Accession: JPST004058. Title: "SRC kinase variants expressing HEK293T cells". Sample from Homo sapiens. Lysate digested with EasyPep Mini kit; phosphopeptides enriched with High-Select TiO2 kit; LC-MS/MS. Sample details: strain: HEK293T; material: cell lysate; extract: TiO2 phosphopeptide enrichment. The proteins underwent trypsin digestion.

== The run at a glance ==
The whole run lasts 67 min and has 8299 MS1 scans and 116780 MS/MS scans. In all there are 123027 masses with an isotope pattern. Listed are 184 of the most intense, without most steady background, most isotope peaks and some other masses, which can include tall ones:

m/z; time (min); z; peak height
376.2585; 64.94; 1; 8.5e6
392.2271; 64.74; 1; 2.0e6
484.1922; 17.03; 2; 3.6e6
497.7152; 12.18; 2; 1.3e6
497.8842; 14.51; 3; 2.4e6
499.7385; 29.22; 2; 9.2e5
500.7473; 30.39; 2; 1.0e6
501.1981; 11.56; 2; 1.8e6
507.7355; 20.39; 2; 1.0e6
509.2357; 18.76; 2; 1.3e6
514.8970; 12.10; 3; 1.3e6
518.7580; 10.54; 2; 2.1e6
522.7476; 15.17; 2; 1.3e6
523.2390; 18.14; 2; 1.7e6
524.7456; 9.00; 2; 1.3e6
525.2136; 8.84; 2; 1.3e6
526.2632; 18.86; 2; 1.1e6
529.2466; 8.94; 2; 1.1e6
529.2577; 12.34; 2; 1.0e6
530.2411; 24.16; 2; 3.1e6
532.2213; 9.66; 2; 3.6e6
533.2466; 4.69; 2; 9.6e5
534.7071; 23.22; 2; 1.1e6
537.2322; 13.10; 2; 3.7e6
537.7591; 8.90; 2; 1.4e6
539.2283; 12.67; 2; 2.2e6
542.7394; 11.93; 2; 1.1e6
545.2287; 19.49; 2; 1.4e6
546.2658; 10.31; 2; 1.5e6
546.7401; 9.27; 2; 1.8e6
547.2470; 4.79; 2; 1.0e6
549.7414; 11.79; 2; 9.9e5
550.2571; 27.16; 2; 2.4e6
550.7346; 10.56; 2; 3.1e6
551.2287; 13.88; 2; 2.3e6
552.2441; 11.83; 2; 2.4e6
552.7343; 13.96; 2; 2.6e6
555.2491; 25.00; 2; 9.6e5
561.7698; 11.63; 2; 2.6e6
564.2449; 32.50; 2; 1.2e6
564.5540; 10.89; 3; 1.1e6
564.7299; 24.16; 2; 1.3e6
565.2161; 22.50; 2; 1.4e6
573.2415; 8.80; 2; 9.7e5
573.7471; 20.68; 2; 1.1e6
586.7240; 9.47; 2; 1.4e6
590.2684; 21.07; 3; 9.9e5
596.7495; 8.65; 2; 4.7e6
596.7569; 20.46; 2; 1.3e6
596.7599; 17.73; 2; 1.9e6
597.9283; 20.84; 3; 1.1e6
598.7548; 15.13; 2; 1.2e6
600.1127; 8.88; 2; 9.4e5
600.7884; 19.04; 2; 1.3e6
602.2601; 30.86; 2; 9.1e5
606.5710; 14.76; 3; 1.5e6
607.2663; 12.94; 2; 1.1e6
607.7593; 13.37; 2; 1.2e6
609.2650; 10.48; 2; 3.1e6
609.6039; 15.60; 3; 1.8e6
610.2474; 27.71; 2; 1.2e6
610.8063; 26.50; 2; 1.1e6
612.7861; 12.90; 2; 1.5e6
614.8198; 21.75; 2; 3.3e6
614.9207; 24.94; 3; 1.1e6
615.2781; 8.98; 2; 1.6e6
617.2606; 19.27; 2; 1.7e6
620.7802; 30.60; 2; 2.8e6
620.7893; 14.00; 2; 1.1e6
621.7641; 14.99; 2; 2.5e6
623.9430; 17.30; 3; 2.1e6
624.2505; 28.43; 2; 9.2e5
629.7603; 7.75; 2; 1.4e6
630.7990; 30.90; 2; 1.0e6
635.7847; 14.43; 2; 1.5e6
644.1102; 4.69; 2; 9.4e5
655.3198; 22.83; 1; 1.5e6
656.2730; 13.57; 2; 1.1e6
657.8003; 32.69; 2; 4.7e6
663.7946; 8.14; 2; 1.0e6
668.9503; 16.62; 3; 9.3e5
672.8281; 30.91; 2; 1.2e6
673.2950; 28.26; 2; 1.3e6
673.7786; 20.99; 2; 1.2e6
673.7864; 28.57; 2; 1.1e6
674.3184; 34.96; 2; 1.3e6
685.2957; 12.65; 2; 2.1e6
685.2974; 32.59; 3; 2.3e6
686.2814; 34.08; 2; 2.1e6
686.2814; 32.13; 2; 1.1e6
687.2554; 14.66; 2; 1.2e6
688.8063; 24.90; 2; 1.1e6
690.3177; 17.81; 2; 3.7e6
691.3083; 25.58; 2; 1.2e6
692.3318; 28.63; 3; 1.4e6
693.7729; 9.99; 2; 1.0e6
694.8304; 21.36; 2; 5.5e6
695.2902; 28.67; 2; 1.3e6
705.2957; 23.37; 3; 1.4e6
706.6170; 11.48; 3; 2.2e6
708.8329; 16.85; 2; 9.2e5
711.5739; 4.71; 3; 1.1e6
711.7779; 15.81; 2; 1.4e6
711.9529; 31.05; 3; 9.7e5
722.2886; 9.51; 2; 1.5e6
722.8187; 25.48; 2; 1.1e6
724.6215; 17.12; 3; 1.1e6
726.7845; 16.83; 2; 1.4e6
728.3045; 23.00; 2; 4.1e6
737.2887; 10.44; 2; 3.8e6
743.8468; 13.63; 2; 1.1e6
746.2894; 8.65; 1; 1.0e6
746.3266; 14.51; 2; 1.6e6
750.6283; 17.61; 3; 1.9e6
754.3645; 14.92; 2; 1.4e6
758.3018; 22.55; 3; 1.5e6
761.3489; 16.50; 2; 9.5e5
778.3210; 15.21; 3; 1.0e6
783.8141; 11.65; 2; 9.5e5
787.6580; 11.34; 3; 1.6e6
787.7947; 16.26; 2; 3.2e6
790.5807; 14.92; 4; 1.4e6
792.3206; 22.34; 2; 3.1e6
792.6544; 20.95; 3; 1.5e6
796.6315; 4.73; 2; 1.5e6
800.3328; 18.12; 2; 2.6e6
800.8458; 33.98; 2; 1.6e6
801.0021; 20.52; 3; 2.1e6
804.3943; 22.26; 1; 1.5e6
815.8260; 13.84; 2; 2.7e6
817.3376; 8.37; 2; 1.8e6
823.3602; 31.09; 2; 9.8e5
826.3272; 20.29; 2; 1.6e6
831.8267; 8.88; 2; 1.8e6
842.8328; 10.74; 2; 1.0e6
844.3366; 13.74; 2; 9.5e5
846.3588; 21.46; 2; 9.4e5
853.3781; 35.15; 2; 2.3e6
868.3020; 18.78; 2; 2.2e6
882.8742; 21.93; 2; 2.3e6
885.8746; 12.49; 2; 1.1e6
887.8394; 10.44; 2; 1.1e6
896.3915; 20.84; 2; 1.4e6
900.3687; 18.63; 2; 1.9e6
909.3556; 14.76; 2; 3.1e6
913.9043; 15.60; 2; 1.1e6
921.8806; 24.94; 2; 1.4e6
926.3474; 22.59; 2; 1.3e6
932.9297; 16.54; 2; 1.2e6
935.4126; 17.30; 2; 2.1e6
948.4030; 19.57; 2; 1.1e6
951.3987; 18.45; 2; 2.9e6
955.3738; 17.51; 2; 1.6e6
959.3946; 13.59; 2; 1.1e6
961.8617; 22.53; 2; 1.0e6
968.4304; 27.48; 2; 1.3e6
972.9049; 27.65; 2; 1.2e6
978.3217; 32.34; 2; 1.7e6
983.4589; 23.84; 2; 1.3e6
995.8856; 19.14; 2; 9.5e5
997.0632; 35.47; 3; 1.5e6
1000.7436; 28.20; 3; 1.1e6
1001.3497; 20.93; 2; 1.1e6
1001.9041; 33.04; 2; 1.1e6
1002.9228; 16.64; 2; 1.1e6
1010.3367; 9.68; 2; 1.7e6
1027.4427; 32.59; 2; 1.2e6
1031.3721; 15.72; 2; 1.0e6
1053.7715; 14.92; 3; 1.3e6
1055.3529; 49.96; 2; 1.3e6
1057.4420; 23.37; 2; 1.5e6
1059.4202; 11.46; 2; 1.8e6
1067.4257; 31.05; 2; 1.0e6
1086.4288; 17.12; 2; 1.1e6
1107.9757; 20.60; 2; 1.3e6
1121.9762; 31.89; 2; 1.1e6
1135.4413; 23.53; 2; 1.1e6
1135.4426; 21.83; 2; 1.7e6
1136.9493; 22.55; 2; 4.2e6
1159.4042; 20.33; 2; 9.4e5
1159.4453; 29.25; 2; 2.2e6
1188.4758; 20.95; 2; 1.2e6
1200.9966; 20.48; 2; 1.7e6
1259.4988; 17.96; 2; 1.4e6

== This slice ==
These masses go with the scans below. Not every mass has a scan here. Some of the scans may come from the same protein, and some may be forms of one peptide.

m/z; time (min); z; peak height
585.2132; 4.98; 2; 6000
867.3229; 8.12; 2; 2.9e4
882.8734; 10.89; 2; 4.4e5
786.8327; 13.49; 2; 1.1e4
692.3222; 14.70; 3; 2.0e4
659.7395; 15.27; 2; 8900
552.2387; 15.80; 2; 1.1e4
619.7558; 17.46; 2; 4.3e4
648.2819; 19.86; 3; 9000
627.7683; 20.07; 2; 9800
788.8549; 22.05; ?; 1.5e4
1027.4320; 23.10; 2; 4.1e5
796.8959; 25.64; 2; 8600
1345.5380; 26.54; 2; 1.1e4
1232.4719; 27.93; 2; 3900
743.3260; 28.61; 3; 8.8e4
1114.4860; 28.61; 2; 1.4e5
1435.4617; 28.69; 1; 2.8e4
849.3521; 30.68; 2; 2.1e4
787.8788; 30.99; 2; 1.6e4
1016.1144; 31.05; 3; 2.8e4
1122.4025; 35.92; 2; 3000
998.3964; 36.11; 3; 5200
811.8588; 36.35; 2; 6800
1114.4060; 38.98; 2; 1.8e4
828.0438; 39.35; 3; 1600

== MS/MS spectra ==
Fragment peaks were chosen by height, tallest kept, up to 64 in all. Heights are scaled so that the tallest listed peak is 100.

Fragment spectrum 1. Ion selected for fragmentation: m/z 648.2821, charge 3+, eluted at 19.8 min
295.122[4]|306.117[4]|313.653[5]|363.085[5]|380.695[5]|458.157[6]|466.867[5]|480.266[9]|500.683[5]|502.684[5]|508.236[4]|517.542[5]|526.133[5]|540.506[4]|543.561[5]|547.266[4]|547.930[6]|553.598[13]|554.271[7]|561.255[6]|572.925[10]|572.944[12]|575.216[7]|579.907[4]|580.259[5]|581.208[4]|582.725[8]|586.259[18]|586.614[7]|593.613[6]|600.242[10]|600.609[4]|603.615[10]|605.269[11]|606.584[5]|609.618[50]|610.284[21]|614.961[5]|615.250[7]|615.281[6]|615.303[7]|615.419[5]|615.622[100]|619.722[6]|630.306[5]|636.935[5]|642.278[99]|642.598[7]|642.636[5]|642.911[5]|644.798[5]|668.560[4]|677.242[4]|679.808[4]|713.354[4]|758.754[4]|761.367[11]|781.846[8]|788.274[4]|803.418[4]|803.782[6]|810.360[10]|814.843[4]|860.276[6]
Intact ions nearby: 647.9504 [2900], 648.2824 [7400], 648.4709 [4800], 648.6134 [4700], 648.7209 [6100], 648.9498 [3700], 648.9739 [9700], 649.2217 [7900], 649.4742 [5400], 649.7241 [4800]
Peak assignments: [(803.418, "y_6"), (480.266, "y_7^2 +R"), (781.846, "y_12^2"), (810.360, "y_13^2 +G"), (586.259, "y_14^3 +H"), (605.269, "y_15^3 +G"), (761.367, "y_13-98^2"), (306.117, "b_3-18"), (615.622, "prec-98^3"), (642.278, "prec-18^3"), (642.598, "prec-17^3")]
Putative IDs:
  EGHGS[Phospho]SSFDRELEREK - 45%
  EGHGSS[Phospho]SFDRELEREK - 30%
  EGHGSSS[Phospho]FDRELEREK - 15%
Same sequence; the site is what is uncertain.
Source protein: Pre-mRNA-splicing factor 38B (PRPF38B, Q5VTL8)

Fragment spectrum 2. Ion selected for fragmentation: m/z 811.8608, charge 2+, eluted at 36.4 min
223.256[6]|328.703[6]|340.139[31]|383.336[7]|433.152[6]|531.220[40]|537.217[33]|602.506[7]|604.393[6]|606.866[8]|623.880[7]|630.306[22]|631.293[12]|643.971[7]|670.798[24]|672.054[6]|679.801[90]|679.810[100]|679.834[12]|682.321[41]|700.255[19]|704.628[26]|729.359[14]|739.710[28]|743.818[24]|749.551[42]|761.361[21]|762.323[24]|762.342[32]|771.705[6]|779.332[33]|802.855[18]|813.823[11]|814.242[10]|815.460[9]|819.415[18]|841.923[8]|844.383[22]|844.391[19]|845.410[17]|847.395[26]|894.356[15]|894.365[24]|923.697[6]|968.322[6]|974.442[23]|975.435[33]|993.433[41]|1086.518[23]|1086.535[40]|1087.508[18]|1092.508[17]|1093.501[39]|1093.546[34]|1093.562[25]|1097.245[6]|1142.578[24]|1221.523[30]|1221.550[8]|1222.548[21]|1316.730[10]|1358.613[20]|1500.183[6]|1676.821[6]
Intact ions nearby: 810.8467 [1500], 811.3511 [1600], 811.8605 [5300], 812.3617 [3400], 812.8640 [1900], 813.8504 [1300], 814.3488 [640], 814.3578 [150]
Peak assignments: [(537.217, "y_3 +Y[Phospho]FK"), (779.332, "y_5 +EI"), (894.365, "y_6 +D"), (993.433, "y_7 +V"), (1092.508, "y_8 +V"), (1221.550, "y_9 +E"), (1358.613, "y_10 +H"), (679.801, "y_10^2"), (531.220, "b_4"), (729.359, "b_6 +VV"), (844.383, "b_7 +D"), (1086.518, "b_9 +EI"), (762.323, "y_5-17"), (975.435, "y_7-18"), (670.798, "y_10-18^2"), (802.855, "prec-18^2")]
Putative IDs:
  TYHEVVDEIY[Phospho]FK - 99%
Source protein: Pre-mRNA-splicing factor 38B (PRPF38B, Q5VTL8)

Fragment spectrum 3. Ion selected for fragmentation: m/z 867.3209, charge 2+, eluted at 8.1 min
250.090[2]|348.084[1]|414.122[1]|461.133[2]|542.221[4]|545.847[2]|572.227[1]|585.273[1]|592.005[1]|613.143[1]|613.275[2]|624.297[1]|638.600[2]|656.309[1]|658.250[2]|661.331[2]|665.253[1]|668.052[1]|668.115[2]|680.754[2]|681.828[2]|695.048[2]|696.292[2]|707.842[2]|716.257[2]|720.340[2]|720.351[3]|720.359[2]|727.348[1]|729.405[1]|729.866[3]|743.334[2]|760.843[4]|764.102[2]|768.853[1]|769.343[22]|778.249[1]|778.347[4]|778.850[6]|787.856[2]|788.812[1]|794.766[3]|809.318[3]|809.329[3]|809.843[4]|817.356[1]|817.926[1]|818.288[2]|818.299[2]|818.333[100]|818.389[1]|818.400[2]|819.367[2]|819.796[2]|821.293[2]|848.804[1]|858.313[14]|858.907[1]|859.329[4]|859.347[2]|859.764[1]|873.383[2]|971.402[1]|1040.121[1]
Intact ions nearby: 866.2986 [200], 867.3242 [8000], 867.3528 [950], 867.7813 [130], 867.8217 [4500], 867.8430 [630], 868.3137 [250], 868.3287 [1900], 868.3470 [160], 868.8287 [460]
Peak assignments: [(542.221, "y_4"), (971.402, "y_8"), (613.275, "y_11-98^2"), (665.253, "b_6-98"), (680.754, "b_12-98^2"), (818.333, "prec-98^2"), (858.313, "prec-18^2")]
Putative IDs:
  S[Phospho]RSGS[Phospho]QGRTDS[Phospho]VEK - 10%
  S[Phospho]RSGSQGRT[Phospho]DS[Phospho]VEK - 10%
  S[Phospho]RS[Phospho]GSQGRTDS[Phospho]VEK - 10%
Same sequence; the site is what is uncertain.
Source protein: Pre-mRNA-splicing factor 38B (PRPF38B, Q5VTL8), if the peptide is right

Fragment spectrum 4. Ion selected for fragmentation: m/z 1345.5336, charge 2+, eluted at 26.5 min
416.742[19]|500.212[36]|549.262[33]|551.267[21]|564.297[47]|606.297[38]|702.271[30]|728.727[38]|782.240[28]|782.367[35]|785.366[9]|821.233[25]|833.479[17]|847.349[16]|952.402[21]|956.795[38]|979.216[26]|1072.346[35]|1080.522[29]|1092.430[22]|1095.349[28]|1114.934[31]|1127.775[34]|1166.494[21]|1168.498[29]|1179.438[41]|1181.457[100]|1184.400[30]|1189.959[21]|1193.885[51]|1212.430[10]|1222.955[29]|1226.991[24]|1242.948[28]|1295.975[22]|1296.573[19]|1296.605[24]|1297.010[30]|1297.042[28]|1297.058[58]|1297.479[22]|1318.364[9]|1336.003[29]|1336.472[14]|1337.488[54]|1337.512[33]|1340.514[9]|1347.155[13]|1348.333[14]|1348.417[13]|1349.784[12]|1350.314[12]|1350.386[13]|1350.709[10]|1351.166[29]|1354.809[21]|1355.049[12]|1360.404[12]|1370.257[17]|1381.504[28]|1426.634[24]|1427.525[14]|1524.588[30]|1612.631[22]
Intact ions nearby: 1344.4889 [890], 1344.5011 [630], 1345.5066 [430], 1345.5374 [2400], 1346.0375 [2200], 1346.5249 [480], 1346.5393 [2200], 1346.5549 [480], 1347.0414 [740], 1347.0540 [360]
Peak assignments: [(549.262, "y_5"), (1166.494, "y_12"), (500.212, "b_7"), (702.271, "b_9 +SD"), (1524.588, "b_17"), (847.349, "y_8-17")]
Putative IDs:
  GGAGGEASDPESAAS[Phospho]SLSGASEEGSASER - 25%
  GGAGGEASDPESAASS[Phospho]LSGASEEGSASER - 20%
  GGAGGEASDPES[Phospho]AASSLSGASEEGSASER - 10%
Same sequence; the site is what is uncertain.
Source protein: Coiled-coil domain-containing protein 106 (CCDC106, Q9BWC9), if the peptide is right

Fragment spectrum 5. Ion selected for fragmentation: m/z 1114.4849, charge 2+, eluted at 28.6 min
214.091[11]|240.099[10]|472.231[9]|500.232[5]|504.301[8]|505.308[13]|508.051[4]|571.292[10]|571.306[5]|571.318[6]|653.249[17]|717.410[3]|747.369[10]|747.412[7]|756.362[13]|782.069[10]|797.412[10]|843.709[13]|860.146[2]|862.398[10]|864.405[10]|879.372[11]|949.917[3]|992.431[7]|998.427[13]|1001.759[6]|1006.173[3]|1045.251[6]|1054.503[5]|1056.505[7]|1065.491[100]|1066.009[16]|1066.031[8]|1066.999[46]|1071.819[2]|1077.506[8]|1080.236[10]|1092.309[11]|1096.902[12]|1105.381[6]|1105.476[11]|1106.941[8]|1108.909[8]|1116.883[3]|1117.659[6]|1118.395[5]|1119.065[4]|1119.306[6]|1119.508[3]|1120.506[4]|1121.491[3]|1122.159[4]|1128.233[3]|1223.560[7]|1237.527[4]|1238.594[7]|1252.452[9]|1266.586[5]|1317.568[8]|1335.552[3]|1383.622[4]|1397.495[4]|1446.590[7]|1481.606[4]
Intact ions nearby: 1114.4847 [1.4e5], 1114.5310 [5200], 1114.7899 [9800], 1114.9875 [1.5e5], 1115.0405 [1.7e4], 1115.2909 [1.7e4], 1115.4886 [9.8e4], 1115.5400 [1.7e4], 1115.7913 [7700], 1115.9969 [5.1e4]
Peak assignments: [(747.369, "y_6"), (862.398, "y_7 +D"), (571.306, "b_5"), (1237.527, "b_10"), (1481.606, "b_12 +ED"), (1317.568, "y_11-98"), (1397.495, "y_11-18"), (1446.590, "y_12-98"), (998.427, "y_16-18^2"), (1383.622, "b_12-98"), (992.431, "b_17-98^2"), (1065.491, "prec-98^2"), (1105.476, "prec-18^2"), (500.232, "internal LEEQ")]
Putative IDs:
  TIQEVLEEQS[Phospho]EDEDREAK - 90%
Source protein: DNA ligase 1 (LIG1, P18858)

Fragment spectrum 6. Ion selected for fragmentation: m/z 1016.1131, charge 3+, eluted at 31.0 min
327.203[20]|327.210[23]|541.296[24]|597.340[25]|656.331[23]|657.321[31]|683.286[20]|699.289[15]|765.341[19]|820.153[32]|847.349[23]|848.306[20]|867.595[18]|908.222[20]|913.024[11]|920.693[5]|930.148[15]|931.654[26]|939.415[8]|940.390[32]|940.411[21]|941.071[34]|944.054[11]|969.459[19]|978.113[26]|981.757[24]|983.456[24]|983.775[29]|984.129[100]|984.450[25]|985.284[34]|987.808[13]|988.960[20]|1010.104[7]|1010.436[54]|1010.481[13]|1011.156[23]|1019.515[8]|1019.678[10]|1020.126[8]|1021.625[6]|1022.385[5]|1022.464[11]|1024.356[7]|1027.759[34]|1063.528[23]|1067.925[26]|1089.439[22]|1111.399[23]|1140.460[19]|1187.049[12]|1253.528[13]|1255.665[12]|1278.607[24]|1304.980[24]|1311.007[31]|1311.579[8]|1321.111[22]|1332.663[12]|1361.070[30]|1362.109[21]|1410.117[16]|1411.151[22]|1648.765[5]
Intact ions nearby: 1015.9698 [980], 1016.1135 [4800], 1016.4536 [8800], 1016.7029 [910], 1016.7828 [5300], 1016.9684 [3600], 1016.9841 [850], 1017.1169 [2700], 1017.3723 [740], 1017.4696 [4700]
Peak assignments: [(1253.528, "y_21^2"), (1410.117, "y_24^2 +VVD"), (940.411, "y_24^3"), (327.203, "b_3 +NIV"), (541.296, "b_5 +VD"), (656.331, "b_6 +D"), (1255.665, "b_11"), (847.349, "y_15-98^2"), (1311.579, "y_23-98^2"), (988.960, "b_18-17^2"), (1187.049, "b_21-17^2"), (983.456, "prec-98^3"), (1010.104, "prec-18^3"), (1010.436, "prec-17^3")]
Putative IDs:
  NIVVDDITEQKPEPQDDGKS[Phospho]TES[Phospho]DVK - 30%
  NIVVDDITEQKPEPQDDGKST[Phospho]ES[Phospho]DVK - 15%
  NIVVDDITEQKPEPQDDGKS[Phospho]T[Phospho]ESDVK - 15%
Same sequence; the site is what is uncertain.
Source protein: Ribosomal biogenesis protein LAS1L (LAS1L, Q9Y4W2), if the peptide is right

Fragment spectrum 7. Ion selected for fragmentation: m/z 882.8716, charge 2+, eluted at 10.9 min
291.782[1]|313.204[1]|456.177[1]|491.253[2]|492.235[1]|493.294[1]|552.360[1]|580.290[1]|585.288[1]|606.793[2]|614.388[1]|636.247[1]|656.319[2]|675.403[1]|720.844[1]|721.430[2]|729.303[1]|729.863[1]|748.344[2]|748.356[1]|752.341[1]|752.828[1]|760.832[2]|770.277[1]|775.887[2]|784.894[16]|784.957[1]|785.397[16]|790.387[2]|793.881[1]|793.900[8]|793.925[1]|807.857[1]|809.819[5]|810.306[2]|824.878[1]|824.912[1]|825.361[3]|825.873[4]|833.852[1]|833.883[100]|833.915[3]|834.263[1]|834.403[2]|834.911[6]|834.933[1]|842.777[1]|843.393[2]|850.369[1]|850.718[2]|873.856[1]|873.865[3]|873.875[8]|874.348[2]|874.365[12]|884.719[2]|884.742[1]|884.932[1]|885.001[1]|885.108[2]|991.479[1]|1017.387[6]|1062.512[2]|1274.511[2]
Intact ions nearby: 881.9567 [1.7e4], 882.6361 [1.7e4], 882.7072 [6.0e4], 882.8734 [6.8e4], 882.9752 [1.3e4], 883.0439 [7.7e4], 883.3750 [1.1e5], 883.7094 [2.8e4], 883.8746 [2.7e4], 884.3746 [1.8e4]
Peak assignments: [(491.253, "y_4"), (748.344, "y_6 +QE"), (313.204, "b_2 +RR"), (1017.387, "b_7"), (1274.511, "b_9 +QE"), (809.819, "b_12^2 +SQE"), (790.387, "b_6-98"), (760.832, "b_12-98^2"), (833.883, "prec-98^2"), (873.865, "prec-18^2"), (874.348, "prec-17^2")]
Putative IDs:
  RRS[Phospho]QS[Phospho]IEQESQEK - 85%
Source protein: Pre-mRNA-splicing factor 38B (PRPF38B, Q5VTL8)

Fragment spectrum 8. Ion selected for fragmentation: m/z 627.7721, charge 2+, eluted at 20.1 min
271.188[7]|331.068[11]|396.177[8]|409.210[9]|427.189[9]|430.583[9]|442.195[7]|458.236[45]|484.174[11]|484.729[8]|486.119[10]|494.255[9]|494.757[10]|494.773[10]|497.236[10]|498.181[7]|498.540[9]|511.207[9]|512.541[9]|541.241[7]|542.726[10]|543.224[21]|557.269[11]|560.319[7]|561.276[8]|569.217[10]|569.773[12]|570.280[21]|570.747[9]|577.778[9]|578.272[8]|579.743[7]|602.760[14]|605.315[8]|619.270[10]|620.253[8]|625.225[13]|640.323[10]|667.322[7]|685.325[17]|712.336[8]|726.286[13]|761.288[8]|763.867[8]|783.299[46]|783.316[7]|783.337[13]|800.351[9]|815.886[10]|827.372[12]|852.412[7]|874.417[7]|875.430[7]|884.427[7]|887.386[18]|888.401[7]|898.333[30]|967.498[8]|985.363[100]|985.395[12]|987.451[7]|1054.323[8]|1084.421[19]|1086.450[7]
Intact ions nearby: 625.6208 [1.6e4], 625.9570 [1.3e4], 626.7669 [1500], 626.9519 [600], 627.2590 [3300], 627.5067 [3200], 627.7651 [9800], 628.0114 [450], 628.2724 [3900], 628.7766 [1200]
Peak assignments: [(458.236, "y_4"), (625.225, "y_5 +S[Phospho]"), (726.286, "y_6 +T"), (783.299, "y_7 +G"), (898.333, "y_8 +D"), (985.363, "y_9 +S"), (1084.421, "y_10 +V"), (542.726, "y_10^2"), (685.325, "y_7-98"), (800.351, "y_8-98"), (887.386, "y_9-98"), (484.174, "y_9-18^2"), (619.270, "prec-17^2")]
Putative IDs:
  GLVSDGTS[Phospho]PGER - 98%
Source protein: Isoform 3 of SH2B adapter protein 1 (SH2B1, Q9NRF2-3) (or a close relative)

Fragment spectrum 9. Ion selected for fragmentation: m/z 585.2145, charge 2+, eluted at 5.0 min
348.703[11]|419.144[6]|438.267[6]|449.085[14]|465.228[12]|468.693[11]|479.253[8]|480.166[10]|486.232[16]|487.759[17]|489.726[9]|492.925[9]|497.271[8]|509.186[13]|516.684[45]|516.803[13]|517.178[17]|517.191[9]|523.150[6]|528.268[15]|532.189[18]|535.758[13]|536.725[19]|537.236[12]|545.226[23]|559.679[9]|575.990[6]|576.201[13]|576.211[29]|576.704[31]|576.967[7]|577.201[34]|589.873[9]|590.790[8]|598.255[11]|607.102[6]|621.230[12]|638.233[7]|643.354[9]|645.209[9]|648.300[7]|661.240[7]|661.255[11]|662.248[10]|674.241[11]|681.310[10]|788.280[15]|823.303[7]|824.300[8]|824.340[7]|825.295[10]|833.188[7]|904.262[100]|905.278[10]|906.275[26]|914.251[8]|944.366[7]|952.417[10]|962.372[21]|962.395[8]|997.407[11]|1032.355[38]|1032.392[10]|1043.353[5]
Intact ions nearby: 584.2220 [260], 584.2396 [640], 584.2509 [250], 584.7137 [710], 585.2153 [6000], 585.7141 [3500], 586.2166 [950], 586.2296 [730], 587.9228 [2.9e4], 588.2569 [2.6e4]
Peak assignments: [(532.189, "y_3 +NY[Phospho]R"), (661.240, "y_4 +E"), (904.262, "y_5 +Y[Phospho]"), (1032.355, "y_6 +K"), (516.684, "y_6^2"), (509.186, "b_3 +HKY[Phospho]"), (638.233, "b_4 +E"), (576.211, "prec-18^2"), (576.704, "prec-17^2"), (577.201, "prec-17^2 M+1")]
Putative IDs:
  HKY[Phospho]ENY[Phospho]R - 99%
Source protein: Zinc finger protein 644 (ZNF644, Q9H582)

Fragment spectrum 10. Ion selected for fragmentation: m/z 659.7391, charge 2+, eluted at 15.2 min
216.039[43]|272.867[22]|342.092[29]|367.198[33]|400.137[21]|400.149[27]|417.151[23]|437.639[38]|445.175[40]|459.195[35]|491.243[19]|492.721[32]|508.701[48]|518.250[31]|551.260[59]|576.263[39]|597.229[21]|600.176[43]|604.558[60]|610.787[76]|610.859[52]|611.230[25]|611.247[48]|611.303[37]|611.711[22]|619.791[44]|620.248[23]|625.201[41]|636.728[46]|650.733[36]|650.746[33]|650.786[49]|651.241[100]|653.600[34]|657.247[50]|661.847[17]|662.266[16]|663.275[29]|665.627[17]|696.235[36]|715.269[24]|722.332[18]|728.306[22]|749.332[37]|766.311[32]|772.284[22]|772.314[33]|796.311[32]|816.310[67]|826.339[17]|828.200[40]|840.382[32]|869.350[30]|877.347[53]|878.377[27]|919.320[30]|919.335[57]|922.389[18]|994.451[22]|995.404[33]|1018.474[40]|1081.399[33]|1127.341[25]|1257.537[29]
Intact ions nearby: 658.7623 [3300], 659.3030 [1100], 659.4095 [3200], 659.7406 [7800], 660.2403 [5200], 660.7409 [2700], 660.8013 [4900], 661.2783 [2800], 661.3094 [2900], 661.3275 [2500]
Peak assignments: [(919.335, "y_7"), (400.137, "b_2 +Y[Phospho]R"), (715.269, "b_5 +PSM"), (1127.341, "b_8-17"), (216.039, "a_1"), (650.733, "prec-18^2")]
Putative IDs:
  Y[Phospho]RPSMEGY[Phospho]R - 80%
  Y[Phospho]RPS[Phospho]MEGYR - 5%
Same sequence; the site is what is uncertain.
Source protein: Catenin delta-1 (CTNND1, O60716)

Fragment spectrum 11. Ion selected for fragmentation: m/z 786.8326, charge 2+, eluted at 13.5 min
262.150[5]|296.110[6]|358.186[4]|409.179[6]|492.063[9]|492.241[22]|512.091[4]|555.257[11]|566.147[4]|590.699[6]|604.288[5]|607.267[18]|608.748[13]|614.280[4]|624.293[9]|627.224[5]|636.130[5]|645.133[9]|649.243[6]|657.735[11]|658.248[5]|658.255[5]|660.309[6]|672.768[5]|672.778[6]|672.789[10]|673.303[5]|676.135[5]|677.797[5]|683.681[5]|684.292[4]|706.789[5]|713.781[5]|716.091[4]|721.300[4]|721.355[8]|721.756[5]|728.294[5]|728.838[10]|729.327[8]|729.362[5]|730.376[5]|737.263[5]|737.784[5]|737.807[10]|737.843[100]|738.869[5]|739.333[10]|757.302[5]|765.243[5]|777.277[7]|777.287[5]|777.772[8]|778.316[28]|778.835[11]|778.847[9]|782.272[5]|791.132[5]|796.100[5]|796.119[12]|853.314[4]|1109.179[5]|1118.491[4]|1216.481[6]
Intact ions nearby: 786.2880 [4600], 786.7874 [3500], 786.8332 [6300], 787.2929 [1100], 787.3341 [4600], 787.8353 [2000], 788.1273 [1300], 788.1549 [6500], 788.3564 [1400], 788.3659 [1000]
Peak assignments: [(262.150, "y_2 +SR"), (492.241, "y_4 +TE"), (607.267, "y_5 +D"), (1216.481, "y_10"), (608.748, "y_10^2"), (672.789, "y_11^2 +K"), (782.272, "b_6"), (853.314, "b_7 +A"), (1118.491, "y_10-98"), (721.300, "y_12-17^2"), (555.257, "b_5-98"), (684.292, "b_6-98"), (765.243, "b_6-17"), (737.843, "prec-98^2"), (778.316, "prec-17^2")]
Putative IDs:
  NNKS[Phospho]EEAIDTESR - 99%
Source protein: Spindle and kinetochore-associated protein 3 (SKA3, Q8IX90)

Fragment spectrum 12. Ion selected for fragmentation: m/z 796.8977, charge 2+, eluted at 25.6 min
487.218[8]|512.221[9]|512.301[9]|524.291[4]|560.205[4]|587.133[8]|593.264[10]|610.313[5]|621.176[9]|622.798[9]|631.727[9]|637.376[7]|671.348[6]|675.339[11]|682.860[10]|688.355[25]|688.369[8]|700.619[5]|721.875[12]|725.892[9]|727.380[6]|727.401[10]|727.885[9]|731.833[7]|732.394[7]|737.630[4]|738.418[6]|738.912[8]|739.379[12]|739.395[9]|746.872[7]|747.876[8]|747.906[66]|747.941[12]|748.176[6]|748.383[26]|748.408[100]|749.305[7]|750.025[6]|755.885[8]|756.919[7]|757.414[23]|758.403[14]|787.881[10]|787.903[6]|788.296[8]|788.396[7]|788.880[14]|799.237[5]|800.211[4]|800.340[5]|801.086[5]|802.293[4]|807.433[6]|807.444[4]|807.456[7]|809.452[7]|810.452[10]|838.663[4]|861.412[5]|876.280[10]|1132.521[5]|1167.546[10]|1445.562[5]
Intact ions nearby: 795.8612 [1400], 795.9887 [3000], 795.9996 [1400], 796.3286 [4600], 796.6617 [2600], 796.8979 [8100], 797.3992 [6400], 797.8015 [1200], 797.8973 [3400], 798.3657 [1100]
Peak assignments: [(688.369, "y_6"), (524.291, "b_6"), (637.376, "b_7 +L"), (738.418, "b_8 +T"), (671.348, "y_6-17"), (807.444, "b_9-98"), (747.906, "prec-98^2"), (787.881, "prec-18^2")]
Putative IDs:
  AAGARPLTS[Phospho]PESLSR - 85%
Source protein: Large proline-rich protein BAG6 (BAG6, P46379)

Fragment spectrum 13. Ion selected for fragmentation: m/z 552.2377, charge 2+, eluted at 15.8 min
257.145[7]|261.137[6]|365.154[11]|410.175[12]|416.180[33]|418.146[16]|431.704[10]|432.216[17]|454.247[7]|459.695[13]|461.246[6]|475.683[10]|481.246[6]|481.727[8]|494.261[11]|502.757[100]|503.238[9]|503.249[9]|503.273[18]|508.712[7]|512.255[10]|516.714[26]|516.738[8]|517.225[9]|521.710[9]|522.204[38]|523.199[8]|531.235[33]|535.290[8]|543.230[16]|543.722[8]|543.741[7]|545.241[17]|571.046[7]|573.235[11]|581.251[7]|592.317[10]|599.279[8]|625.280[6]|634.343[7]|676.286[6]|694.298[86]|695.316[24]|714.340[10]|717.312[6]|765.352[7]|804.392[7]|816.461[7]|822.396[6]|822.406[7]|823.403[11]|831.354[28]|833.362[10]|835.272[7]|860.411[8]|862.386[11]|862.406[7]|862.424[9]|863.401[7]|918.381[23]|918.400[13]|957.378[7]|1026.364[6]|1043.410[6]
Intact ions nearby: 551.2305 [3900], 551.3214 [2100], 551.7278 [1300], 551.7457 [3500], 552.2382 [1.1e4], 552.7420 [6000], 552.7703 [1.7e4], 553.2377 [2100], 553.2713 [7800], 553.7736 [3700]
Peak assignments: [(418.146, "y_2 +Y[Phospho]R"), (531.235, "y_3 +L"), (694.298, "y_4 +Y"), (831.354, "y_5 +H"), (416.180, "y_5^2"), (918.381, "y_6 +S"), (459.695, "y_6^2"), (516.714, "y_7^2 +N"), (410.175, "b_4"), (573.235, "b_5 +Y"), (676.286, "y_4-18"), (545.241, "a_5"), (503.249, "prec-98^2"), (543.230, "prec-18^2"), (543.722, "prec-17^2")]
Putative IDs:
  ANSHYLY[Phospho]R - 99%
Source protein: Zinc finger protein 644 (ZNF644, Q9H582)

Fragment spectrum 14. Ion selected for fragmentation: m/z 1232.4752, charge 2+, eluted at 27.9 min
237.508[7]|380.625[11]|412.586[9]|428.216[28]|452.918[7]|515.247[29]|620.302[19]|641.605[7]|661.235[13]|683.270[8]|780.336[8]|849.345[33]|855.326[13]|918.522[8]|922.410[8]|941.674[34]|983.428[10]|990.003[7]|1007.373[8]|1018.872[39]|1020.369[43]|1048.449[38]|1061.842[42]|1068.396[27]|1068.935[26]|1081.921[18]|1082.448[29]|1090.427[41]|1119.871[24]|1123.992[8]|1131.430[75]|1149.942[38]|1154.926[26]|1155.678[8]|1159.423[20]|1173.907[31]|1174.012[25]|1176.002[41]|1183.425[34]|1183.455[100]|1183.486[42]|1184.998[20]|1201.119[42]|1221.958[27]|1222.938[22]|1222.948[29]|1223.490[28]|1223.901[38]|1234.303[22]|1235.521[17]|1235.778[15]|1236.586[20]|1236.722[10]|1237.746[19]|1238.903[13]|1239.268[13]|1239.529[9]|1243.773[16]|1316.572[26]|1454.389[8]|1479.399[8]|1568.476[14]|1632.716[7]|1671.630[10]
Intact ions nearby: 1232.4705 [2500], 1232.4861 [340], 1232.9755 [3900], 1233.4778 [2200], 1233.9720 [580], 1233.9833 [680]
Peak assignments: [(620.302, "y_5"), (780.336, "y_6 +C[Carbamidomethyl]"), (1018.872, "y_16^2"), (1131.430, "y_18^2 +PQ"), (428.216, "b_4"), (515.247, "b_5 +S"), (1183.486, "prec-98^2")]
Putative IDs:
  TTPQSEM[Oxidation]GGY[Phospho]YC[Carbamidomethyl]NVC[Carbamidomethyl]DC[Carbamidomethyl]VVK - 55%
  TTPQSEM[Oxidation]GGYY[Phospho]C[Carbamidomethyl]NVC[Carbamidomethyl]DC[Carbamidomethyl]VVK - 35%
Same sequence; the site is what is uncertain.
Source protein: Zinc finger matrin-type protein 2 (ZMAT2, Q96NC0)

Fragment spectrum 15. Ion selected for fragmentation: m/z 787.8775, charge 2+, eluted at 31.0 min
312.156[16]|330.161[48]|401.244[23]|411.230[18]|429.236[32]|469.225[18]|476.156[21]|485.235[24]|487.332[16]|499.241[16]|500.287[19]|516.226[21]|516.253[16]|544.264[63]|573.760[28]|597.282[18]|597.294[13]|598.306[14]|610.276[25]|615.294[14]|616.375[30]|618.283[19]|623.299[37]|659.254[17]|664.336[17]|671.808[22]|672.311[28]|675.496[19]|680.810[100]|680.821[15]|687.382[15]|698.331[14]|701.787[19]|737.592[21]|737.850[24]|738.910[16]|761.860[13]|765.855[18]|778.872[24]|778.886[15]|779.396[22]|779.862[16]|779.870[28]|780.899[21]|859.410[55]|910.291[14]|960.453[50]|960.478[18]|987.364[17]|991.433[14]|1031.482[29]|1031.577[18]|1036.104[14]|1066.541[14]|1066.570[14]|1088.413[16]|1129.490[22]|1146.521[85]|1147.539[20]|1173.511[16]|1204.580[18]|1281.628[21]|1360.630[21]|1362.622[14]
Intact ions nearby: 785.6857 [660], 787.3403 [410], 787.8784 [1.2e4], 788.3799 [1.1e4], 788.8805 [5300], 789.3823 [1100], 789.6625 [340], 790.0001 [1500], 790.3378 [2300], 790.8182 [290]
Peak assignments: [(487.332, "y_4"), (616.375, "y_5 +E"), (859.410, "y_6 +Y[Phospho]"), (960.453, "y_7 +T"), (1031.482, "y_8 +A"), (516.253, "y_8^2"), (1146.521, "y_9 +D"), (573.760, "y_9^2"), (623.299, "y_10^2 +V"), (1360.630, "y_11 +D"), (680.810, "y_11^2"), (330.161, "b_3 +TLD"), (429.236, "b_4 +V"), (544.264, "b_5 +D"), (615.294, "b_6 +A"), (1088.413, "b_9 +TY[Phospho]E"), (1129.490, "y_9-17"), (671.808, "y_11-18^2"), (672.311, "y_11-17^2"), (312.156, "b_3-18"), (411.230, "b_4-18"), (597.282, "b_6-18"), (698.331, "b_7-18"), (778.872, "prec-18^2")]
Putative IDs:
  TLDVDATY[Phospho]EIAKR - 99%
Source protein: DNA ligase 1 (LIG1, P18858)

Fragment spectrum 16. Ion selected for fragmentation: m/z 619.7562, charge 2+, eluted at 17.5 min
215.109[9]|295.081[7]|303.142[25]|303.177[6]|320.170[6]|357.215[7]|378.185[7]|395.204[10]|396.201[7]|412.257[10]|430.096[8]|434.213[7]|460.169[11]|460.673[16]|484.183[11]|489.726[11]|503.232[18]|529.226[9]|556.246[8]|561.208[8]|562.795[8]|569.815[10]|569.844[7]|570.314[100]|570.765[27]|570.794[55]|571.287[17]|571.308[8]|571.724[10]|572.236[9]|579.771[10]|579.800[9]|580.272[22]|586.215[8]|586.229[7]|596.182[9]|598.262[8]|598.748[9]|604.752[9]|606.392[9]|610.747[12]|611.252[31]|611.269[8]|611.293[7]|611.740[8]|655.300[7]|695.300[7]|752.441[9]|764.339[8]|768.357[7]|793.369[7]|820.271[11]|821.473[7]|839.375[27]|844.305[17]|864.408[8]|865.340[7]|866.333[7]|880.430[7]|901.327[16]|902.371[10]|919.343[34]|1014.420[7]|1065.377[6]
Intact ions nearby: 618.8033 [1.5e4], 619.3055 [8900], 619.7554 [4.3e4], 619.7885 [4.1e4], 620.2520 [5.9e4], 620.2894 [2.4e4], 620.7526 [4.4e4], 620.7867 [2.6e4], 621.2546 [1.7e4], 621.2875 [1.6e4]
Peak assignments: [(395.204, "y_3 +GYR"), (655.300, "y_5 +ME"), (919.343, "y_7 +PS[Phospho]"), (460.169, "y_7^2"), (320.170, "b_2 +YR"), (844.305, "b_6"), (901.327, "b_7 +G"), (378.185, "y_3-17"), (529.226, "y_8-18^2"), (303.142, "b_2-17"), (570.765, "prec-98^2"), (610.747, "prec-18^2"), (611.252, "prec-17^2")]
Putative IDs:
  YRPS[Phospho]MEGYR - 85%
  YRPSMEGY[Phospho]R - 10%
Same sequence; the site is what is uncertain.
Source protein: Catenin delta-1 (CTNND1, O60716)

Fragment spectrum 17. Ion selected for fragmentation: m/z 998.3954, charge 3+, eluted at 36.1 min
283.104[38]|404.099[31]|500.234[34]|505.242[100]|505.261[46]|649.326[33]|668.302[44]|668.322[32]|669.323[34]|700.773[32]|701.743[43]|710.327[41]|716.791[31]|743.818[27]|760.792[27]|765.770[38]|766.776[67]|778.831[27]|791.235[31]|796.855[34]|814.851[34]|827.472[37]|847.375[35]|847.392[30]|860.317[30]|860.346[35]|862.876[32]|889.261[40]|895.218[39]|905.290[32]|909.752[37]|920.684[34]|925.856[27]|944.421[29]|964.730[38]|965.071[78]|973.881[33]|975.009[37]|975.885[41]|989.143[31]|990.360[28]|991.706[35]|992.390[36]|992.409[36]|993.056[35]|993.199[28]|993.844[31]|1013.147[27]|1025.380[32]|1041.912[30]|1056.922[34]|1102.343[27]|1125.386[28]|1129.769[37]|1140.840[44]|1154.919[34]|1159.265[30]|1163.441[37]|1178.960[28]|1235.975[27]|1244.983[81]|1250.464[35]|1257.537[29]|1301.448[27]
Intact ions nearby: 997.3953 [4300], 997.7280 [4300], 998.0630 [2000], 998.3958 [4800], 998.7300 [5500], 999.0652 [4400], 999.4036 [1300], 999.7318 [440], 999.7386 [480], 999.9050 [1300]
Peak assignments: [(505.242, "y_4"), (668.302, "y_5 +Y"), (500.234, "y_8^2 +PSF"), (1257.537, "y_10 +EE"), (796.855, "y_13^2 +FST"), (847.375, "y_14^2 +T"), (1163.441, "b_20^2"), (1244.983, "b_21^2 +Y"), (765.770, "b_13-18^2"), (860.317, "b_15-17^2"), (1154.919, "b_20-17^2"), (1235.975, "b_21-18^2"), (992.390, "prec-18^3")]
Putative IDs:
  KC[Carbamidomethyl]EESDSES[Phospho]PATFSTEEPSFYPC[Carbamidomethyl]TK - 55%
  KC[Carbamidomethyl]EES[Phospho]DSESPATFSTEEPSFYPC[Carbamidomethyl]TK - 15%
  KC[Carbamidomethyl]EESDS[Phospho]ESPATFSTEEPSFYPC[Carbamidomethyl]TK - 15%
Same sequence; the site is what is uncertain.
Source protein: Zinc finger protein 644 (ZNF644, Q9H582)

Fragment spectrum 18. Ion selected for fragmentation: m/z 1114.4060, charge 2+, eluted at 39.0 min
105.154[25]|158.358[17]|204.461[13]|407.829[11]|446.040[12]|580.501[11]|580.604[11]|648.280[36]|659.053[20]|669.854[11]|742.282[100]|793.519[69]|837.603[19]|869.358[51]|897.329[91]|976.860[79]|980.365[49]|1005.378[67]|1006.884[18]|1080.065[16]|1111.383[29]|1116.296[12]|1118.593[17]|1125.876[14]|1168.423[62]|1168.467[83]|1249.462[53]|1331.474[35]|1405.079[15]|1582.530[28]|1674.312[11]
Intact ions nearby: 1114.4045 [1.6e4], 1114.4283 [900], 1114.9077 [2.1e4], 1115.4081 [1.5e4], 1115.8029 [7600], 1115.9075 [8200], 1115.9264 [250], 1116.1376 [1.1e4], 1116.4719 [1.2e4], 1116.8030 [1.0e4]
Peak assignments: [(980.365, "y_8"), (1111.383, "y_9 +M"), (1168.423, "y_10 +G"), (1331.474, "y_11 +Y"), (976.860, "y_16^2"), (1005.378, "y_17^2 +G"), (897.329, "b_8")]
Putative IDs:
  SMGYDDLDYGMMSDY[Phospho]GTAR - 90%
Source protein: Catenin delta-1 (CTNND1, O60716)

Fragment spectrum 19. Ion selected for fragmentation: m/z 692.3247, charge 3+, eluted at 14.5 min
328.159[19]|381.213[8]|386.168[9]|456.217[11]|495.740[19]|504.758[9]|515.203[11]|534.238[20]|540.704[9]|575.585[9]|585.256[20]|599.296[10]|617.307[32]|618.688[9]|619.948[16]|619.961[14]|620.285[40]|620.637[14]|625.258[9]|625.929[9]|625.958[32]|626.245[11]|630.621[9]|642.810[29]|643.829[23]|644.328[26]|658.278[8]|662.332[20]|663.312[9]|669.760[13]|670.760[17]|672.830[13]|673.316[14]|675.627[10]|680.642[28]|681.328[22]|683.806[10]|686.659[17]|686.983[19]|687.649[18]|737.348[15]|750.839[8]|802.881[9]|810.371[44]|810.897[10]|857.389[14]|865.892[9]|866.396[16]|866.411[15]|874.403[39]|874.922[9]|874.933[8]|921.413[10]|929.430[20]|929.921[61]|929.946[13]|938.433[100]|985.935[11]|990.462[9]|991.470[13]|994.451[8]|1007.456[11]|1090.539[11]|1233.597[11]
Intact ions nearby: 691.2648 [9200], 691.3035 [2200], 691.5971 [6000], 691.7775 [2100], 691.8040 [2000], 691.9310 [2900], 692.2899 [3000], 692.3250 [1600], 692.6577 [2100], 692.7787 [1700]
Peak assignments: [(534.238, "y_4"), (662.332, "y_5 +K"), (381.213, "y_6^2 +V"), (990.462, "y_8 +ND"), (495.740, "y_8^2"), (1233.597, "y_11 +GSV"), (617.307, "y_11^2"), (681.328, "y_12^2 +Q"), (810.371, "y_14^2 +EE"), (874.403, "y_15^2 +Q"), (938.433, "y_16^2 +Q"), (625.958, "y_16^3"), (328.159, "b_3 +AQQ"), (456.217, "b_4 +Q"), (585.256, "b_5 +E"), (644.328, "y_5-18"), (672.830, "y_12-17^2"), (737.348, "y_13-17^2"), (865.892, "y_15-17^2"), (929.430, "y_16-18^2"), (929.921, "y_16-17^2"), (686.659, "prec-17^3"), (386.168, "internal QQE"), (866.396, "y_15-17^2 M+1")]
Putative IDs:
  AQQQEEQGSVNDVKEEEK - 99%
Source protein: Ribosomal biogenesis protein LAS1L (LAS1L, Q9Y4W2)

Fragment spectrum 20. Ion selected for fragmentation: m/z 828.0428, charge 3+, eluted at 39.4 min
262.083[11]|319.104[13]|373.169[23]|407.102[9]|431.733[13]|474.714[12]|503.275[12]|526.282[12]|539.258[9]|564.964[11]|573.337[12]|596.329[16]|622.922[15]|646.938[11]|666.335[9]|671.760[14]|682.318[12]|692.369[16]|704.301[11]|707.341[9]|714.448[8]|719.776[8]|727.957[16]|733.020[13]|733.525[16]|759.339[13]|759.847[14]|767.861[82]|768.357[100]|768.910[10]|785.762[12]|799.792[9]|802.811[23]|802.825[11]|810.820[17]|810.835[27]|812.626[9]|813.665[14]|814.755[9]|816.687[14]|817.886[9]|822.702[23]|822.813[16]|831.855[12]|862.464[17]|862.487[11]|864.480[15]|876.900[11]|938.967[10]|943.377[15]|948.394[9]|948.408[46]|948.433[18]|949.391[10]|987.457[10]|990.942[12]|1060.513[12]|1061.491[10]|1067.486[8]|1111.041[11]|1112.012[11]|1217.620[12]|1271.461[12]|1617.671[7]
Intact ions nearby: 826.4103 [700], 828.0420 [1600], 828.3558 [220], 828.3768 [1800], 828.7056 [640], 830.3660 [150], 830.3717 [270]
Peak assignments: [(503.275, "y_4"), (666.335, "y_5 +Y"), (862.464, "y_7 +PV"), (431.733, "y_7^2"), (767.861, "y_12^2"), (262.083, "b_2 +C[Carbamidomethyl]T"), (948.408, "b_8"), (474.714, "b_8^2"), (810.820, "b_13^2"), (373.169, "y_3-17"), (759.339, "y_12-17^2"), (1271.461, "b_10-17"), (768.357, "y_12^2 M+1")]
Putative IDs:
  C[Carbamidomethyl]TTDENKVPY[Phospho]FNAPVYLENK - 90%
Source protein: H/ACA ribonucleoprotein complex subunit 1 (GAR1, Q9NY12)

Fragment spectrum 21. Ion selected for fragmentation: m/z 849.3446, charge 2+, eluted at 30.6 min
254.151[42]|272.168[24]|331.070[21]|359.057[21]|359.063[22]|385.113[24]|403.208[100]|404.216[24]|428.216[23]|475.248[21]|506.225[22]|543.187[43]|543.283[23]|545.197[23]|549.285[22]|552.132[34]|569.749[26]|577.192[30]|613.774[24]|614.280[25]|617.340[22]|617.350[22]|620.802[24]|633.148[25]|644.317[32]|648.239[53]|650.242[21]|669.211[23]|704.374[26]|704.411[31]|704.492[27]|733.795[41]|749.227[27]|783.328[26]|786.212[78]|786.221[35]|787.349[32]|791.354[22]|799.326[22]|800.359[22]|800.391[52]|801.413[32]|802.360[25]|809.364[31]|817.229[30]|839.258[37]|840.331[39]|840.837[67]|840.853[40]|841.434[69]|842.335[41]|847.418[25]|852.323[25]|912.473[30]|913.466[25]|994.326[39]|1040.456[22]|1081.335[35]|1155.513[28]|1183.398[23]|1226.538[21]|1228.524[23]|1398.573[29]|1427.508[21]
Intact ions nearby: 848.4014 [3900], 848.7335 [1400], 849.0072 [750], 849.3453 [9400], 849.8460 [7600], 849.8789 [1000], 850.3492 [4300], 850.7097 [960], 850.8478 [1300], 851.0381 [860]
Peak assignments: [(272.168, "y_2 +PR"), (403.208, "y_3 +M"), (617.340, "y_5 +TI"), (704.374, "y_6 +S"), (841.434, "y_7 +H"), (912.473, "y_8 +A"), (1155.513, "y_9 +Y[Phospho]"), (1226.538, "y_10 +A"), (613.774, "y_10^2"), (359.063, "b_2 +DY[Phospho]"), (543.187, "b_4 +IA"), (786.212, "b_5 +Y[Phospho]"), (994.326, "b_7 +AH"), (1081.335, "b_8 +S"), (648.239, "b_10^2 +TI"), (569.749, "y_9-17^2"), (783.328, "y_12-17^2"), (331.070, "a_2"), (800.359, "prec-98^2"), (840.331, "prec-18^2"), (840.837, "prec-17^2"), (614.280, "y_10^2 M+1")]
Putative IDs:
  DY[Phospho]IAY[Phospho]AHSTIMPR - 99%
Source protein: DNA replication licensing factor MCM4 (MCM4, P33991)

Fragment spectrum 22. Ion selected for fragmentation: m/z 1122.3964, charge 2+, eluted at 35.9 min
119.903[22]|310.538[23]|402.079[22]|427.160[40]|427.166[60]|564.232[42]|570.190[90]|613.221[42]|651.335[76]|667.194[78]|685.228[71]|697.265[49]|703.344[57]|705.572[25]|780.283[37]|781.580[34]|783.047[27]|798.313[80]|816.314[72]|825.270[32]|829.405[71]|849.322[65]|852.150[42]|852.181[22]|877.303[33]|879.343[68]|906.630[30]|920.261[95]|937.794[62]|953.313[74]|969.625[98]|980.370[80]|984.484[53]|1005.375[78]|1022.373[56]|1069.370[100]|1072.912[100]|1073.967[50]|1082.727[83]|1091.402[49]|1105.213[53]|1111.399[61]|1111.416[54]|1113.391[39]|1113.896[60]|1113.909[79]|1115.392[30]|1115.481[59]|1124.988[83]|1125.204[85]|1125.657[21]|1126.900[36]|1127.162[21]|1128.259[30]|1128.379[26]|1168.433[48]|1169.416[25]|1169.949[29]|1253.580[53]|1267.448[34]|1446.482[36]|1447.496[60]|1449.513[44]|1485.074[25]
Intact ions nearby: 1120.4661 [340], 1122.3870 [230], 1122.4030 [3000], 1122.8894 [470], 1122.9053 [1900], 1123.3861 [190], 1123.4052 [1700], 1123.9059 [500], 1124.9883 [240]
Against scan 18, this peptide measures about 15.98 Da heavier. The peaks in common include scan 18's y_8, y_9, y_10 and y_17^2.
Peak assignments: [(849.322, "y_7"), (980.370, "y_8 +M"), (1111.399, "y_9 +M"), (1168.433, "y_10 +G"), (1446.482, "y_12 +DY"), (780.283, "y_13^2 +L"), (1005.375, "y_17^2"), (570.190, "b_5"), (685.228, "b_6 +D"), (798.313, "b_7 +L"), (667.194, "b_6-18"), (1115.392, "b_10-18"), (1113.391, "prec-18^2"), (1113.896, "prec-17^2"), (1447.496, "y_12 M+1")]
Putative IDs:
  SM[Oxidation]GYDDLDYGMMSDY[Phospho]GTAR - 90%
Source protein: Catenin delta-1 (CTNND1, O60716)

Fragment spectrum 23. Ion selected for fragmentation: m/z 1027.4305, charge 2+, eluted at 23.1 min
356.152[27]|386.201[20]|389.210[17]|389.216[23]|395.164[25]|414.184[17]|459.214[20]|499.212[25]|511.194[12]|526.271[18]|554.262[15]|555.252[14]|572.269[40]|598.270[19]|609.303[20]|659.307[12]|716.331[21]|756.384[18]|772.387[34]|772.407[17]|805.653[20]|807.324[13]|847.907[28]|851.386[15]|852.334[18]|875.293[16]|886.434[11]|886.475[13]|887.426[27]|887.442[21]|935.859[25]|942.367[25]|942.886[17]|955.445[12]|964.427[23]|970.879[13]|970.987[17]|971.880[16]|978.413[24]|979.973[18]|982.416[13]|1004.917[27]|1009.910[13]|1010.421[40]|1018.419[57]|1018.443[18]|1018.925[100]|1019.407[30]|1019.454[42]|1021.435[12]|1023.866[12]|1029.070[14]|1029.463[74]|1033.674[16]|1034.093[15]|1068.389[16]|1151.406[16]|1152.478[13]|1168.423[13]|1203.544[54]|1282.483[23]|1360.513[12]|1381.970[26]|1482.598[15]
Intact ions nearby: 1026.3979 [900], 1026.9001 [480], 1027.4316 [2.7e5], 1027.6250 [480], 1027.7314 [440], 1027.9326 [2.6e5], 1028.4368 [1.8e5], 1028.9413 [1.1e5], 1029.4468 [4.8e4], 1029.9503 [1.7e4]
Peak assignments: [(389.216, "y_4"), (609.303, "y_6 +GY"), (852.334, "y_7 +Y[Phospho]"), (1168.423, "y_10 +SND"), (1282.483, "y_11 +N"), (1482.598, "y_13 +SL"), (942.367, "y_18^2"), (970.879, "y_19^2 +G"), (572.269, "b_7"), (659.307, "b_8 +S"), (772.387, "b_9 +L"), (886.434, "b_10 +N"), (1151.406, "y_10-17"), (554.262, "b_7-18"), (955.445, "b_11-18"), (1018.419, "prec-18^2"), (1018.925, "prec-17^2")]
Putative IDs:
  IGGDAGTSLNSNDY[Phospho]GYGGQK - 85%
Source protein: Far upstream element-binding protein 1 (FUBP1, Q96AE4)

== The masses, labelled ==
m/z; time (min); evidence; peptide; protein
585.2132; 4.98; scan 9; HKY[Phospho]ENY[Phospho]R; ZNF644
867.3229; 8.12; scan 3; S[Phospho]RSGS[Phospho]QGRTDS[Phospho]VEK (only a guess); PRPF38B, if the peptide is right
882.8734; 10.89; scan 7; RRS[Phospho]QS[Phospho]IEQESQEK; PRPF38B
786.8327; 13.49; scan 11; NNKS[Phospho]EEAIDTESR; SKA3
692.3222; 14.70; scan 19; AQQQEEQGSVNDVKEEEK; LAS1L
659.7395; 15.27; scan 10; Y[Phospho]RPSMEGY[Phospho]R (site uncertain); CTNND1
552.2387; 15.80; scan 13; ANSHYLY[Phospho]R; ZNF644
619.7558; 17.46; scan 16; YRPS[Phospho]MEGYR (site uncertain); CTNND1
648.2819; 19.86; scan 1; EGHGS[Phospho]SSFDRELEREK (site uncertain); PRPF38B
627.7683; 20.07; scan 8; GLVSDGTS[Phospho]PGER; SH2B1 (or a close relative)
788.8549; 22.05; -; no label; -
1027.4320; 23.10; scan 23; IGGDAGTSLNSNDY[Phospho]GYGGQK; FUBP1
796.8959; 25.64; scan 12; AAGARPLTS[Phospho]PESLSR; BAG6
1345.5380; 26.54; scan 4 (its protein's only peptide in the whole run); GGAGGEASDPESAAS[Phospho]SLSGASEEGSASER (only a guess); CCDC106, if the peptide is right (rests on one peptide)
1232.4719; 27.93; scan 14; TTPQSEM[Oxidation]GGY[Phospho]YC[Carbamidomethyl]NVC[Carbamidomethyl]DC[Carbamidomethyl]VVK (site uncertain); ZMAT2
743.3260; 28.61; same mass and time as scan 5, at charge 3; TIQEVLEEQS[Phospho]EDEDREAK; LIG1
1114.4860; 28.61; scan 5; TIQEVLEEQS[Phospho]EDEDREAK; LIG1
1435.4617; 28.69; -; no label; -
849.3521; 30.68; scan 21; DY[Phospho]IAY[Phospho]AHSTIMPR; MCM4
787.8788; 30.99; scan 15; TLDVDATY[Phospho]EIAKR; LIG1
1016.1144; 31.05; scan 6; NIVVDDITEQKPEPQDDGKS[Phospho]TES[Phospho]DVK (only a guess); LAS1L, if the peptide is right
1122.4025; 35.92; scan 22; SM[Oxidation]GYDDLDYGMMSDY[Phospho]GTAR; CTNND1
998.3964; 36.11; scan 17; KC[Carbamidomethyl]EESDSES[Phospho]PATFSTEEPSFYPC[Carbamidomethyl]TK (site uncertain); ZNF644
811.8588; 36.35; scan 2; TYHEVVDEIY[Phospho]FK; PRPF38B
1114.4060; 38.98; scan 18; SMGYDDLDYGMMSDY[Phospho]GTAR; CTNND1
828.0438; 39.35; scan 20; C[Carbamidomethyl]TTDENKVPY[Phospho]FNAPVYLENK; GAR1

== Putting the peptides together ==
- Scans 1, 2 and 7: 3 peptides of Pre-mRNA-splicing factor 38B (PRPF38B, Q5VTL8). These scans cover residues 81-92, 284-299 and 525-537 of its 546 residues. Scan 3 may belong here too.
- Scans 5 and 15: 2 peptides of DNA ligase 1 (LIG1, P18858). These scans cover residues 132-149 and 726-738 of its 919 residues.
- Scans 9, 13 and 17: 3 peptides of Zinc finger protein 644 (ZNF644, Q9H582). These scans cover residues 390-414 and 734-748 of its 1327 residues.
- Scans 10, 16, 18 and 22: 2 peptides of Catenin delta-1 (CTNND1, O60716). These scans cover residues 241-249 and 288-306 of its 968 residues.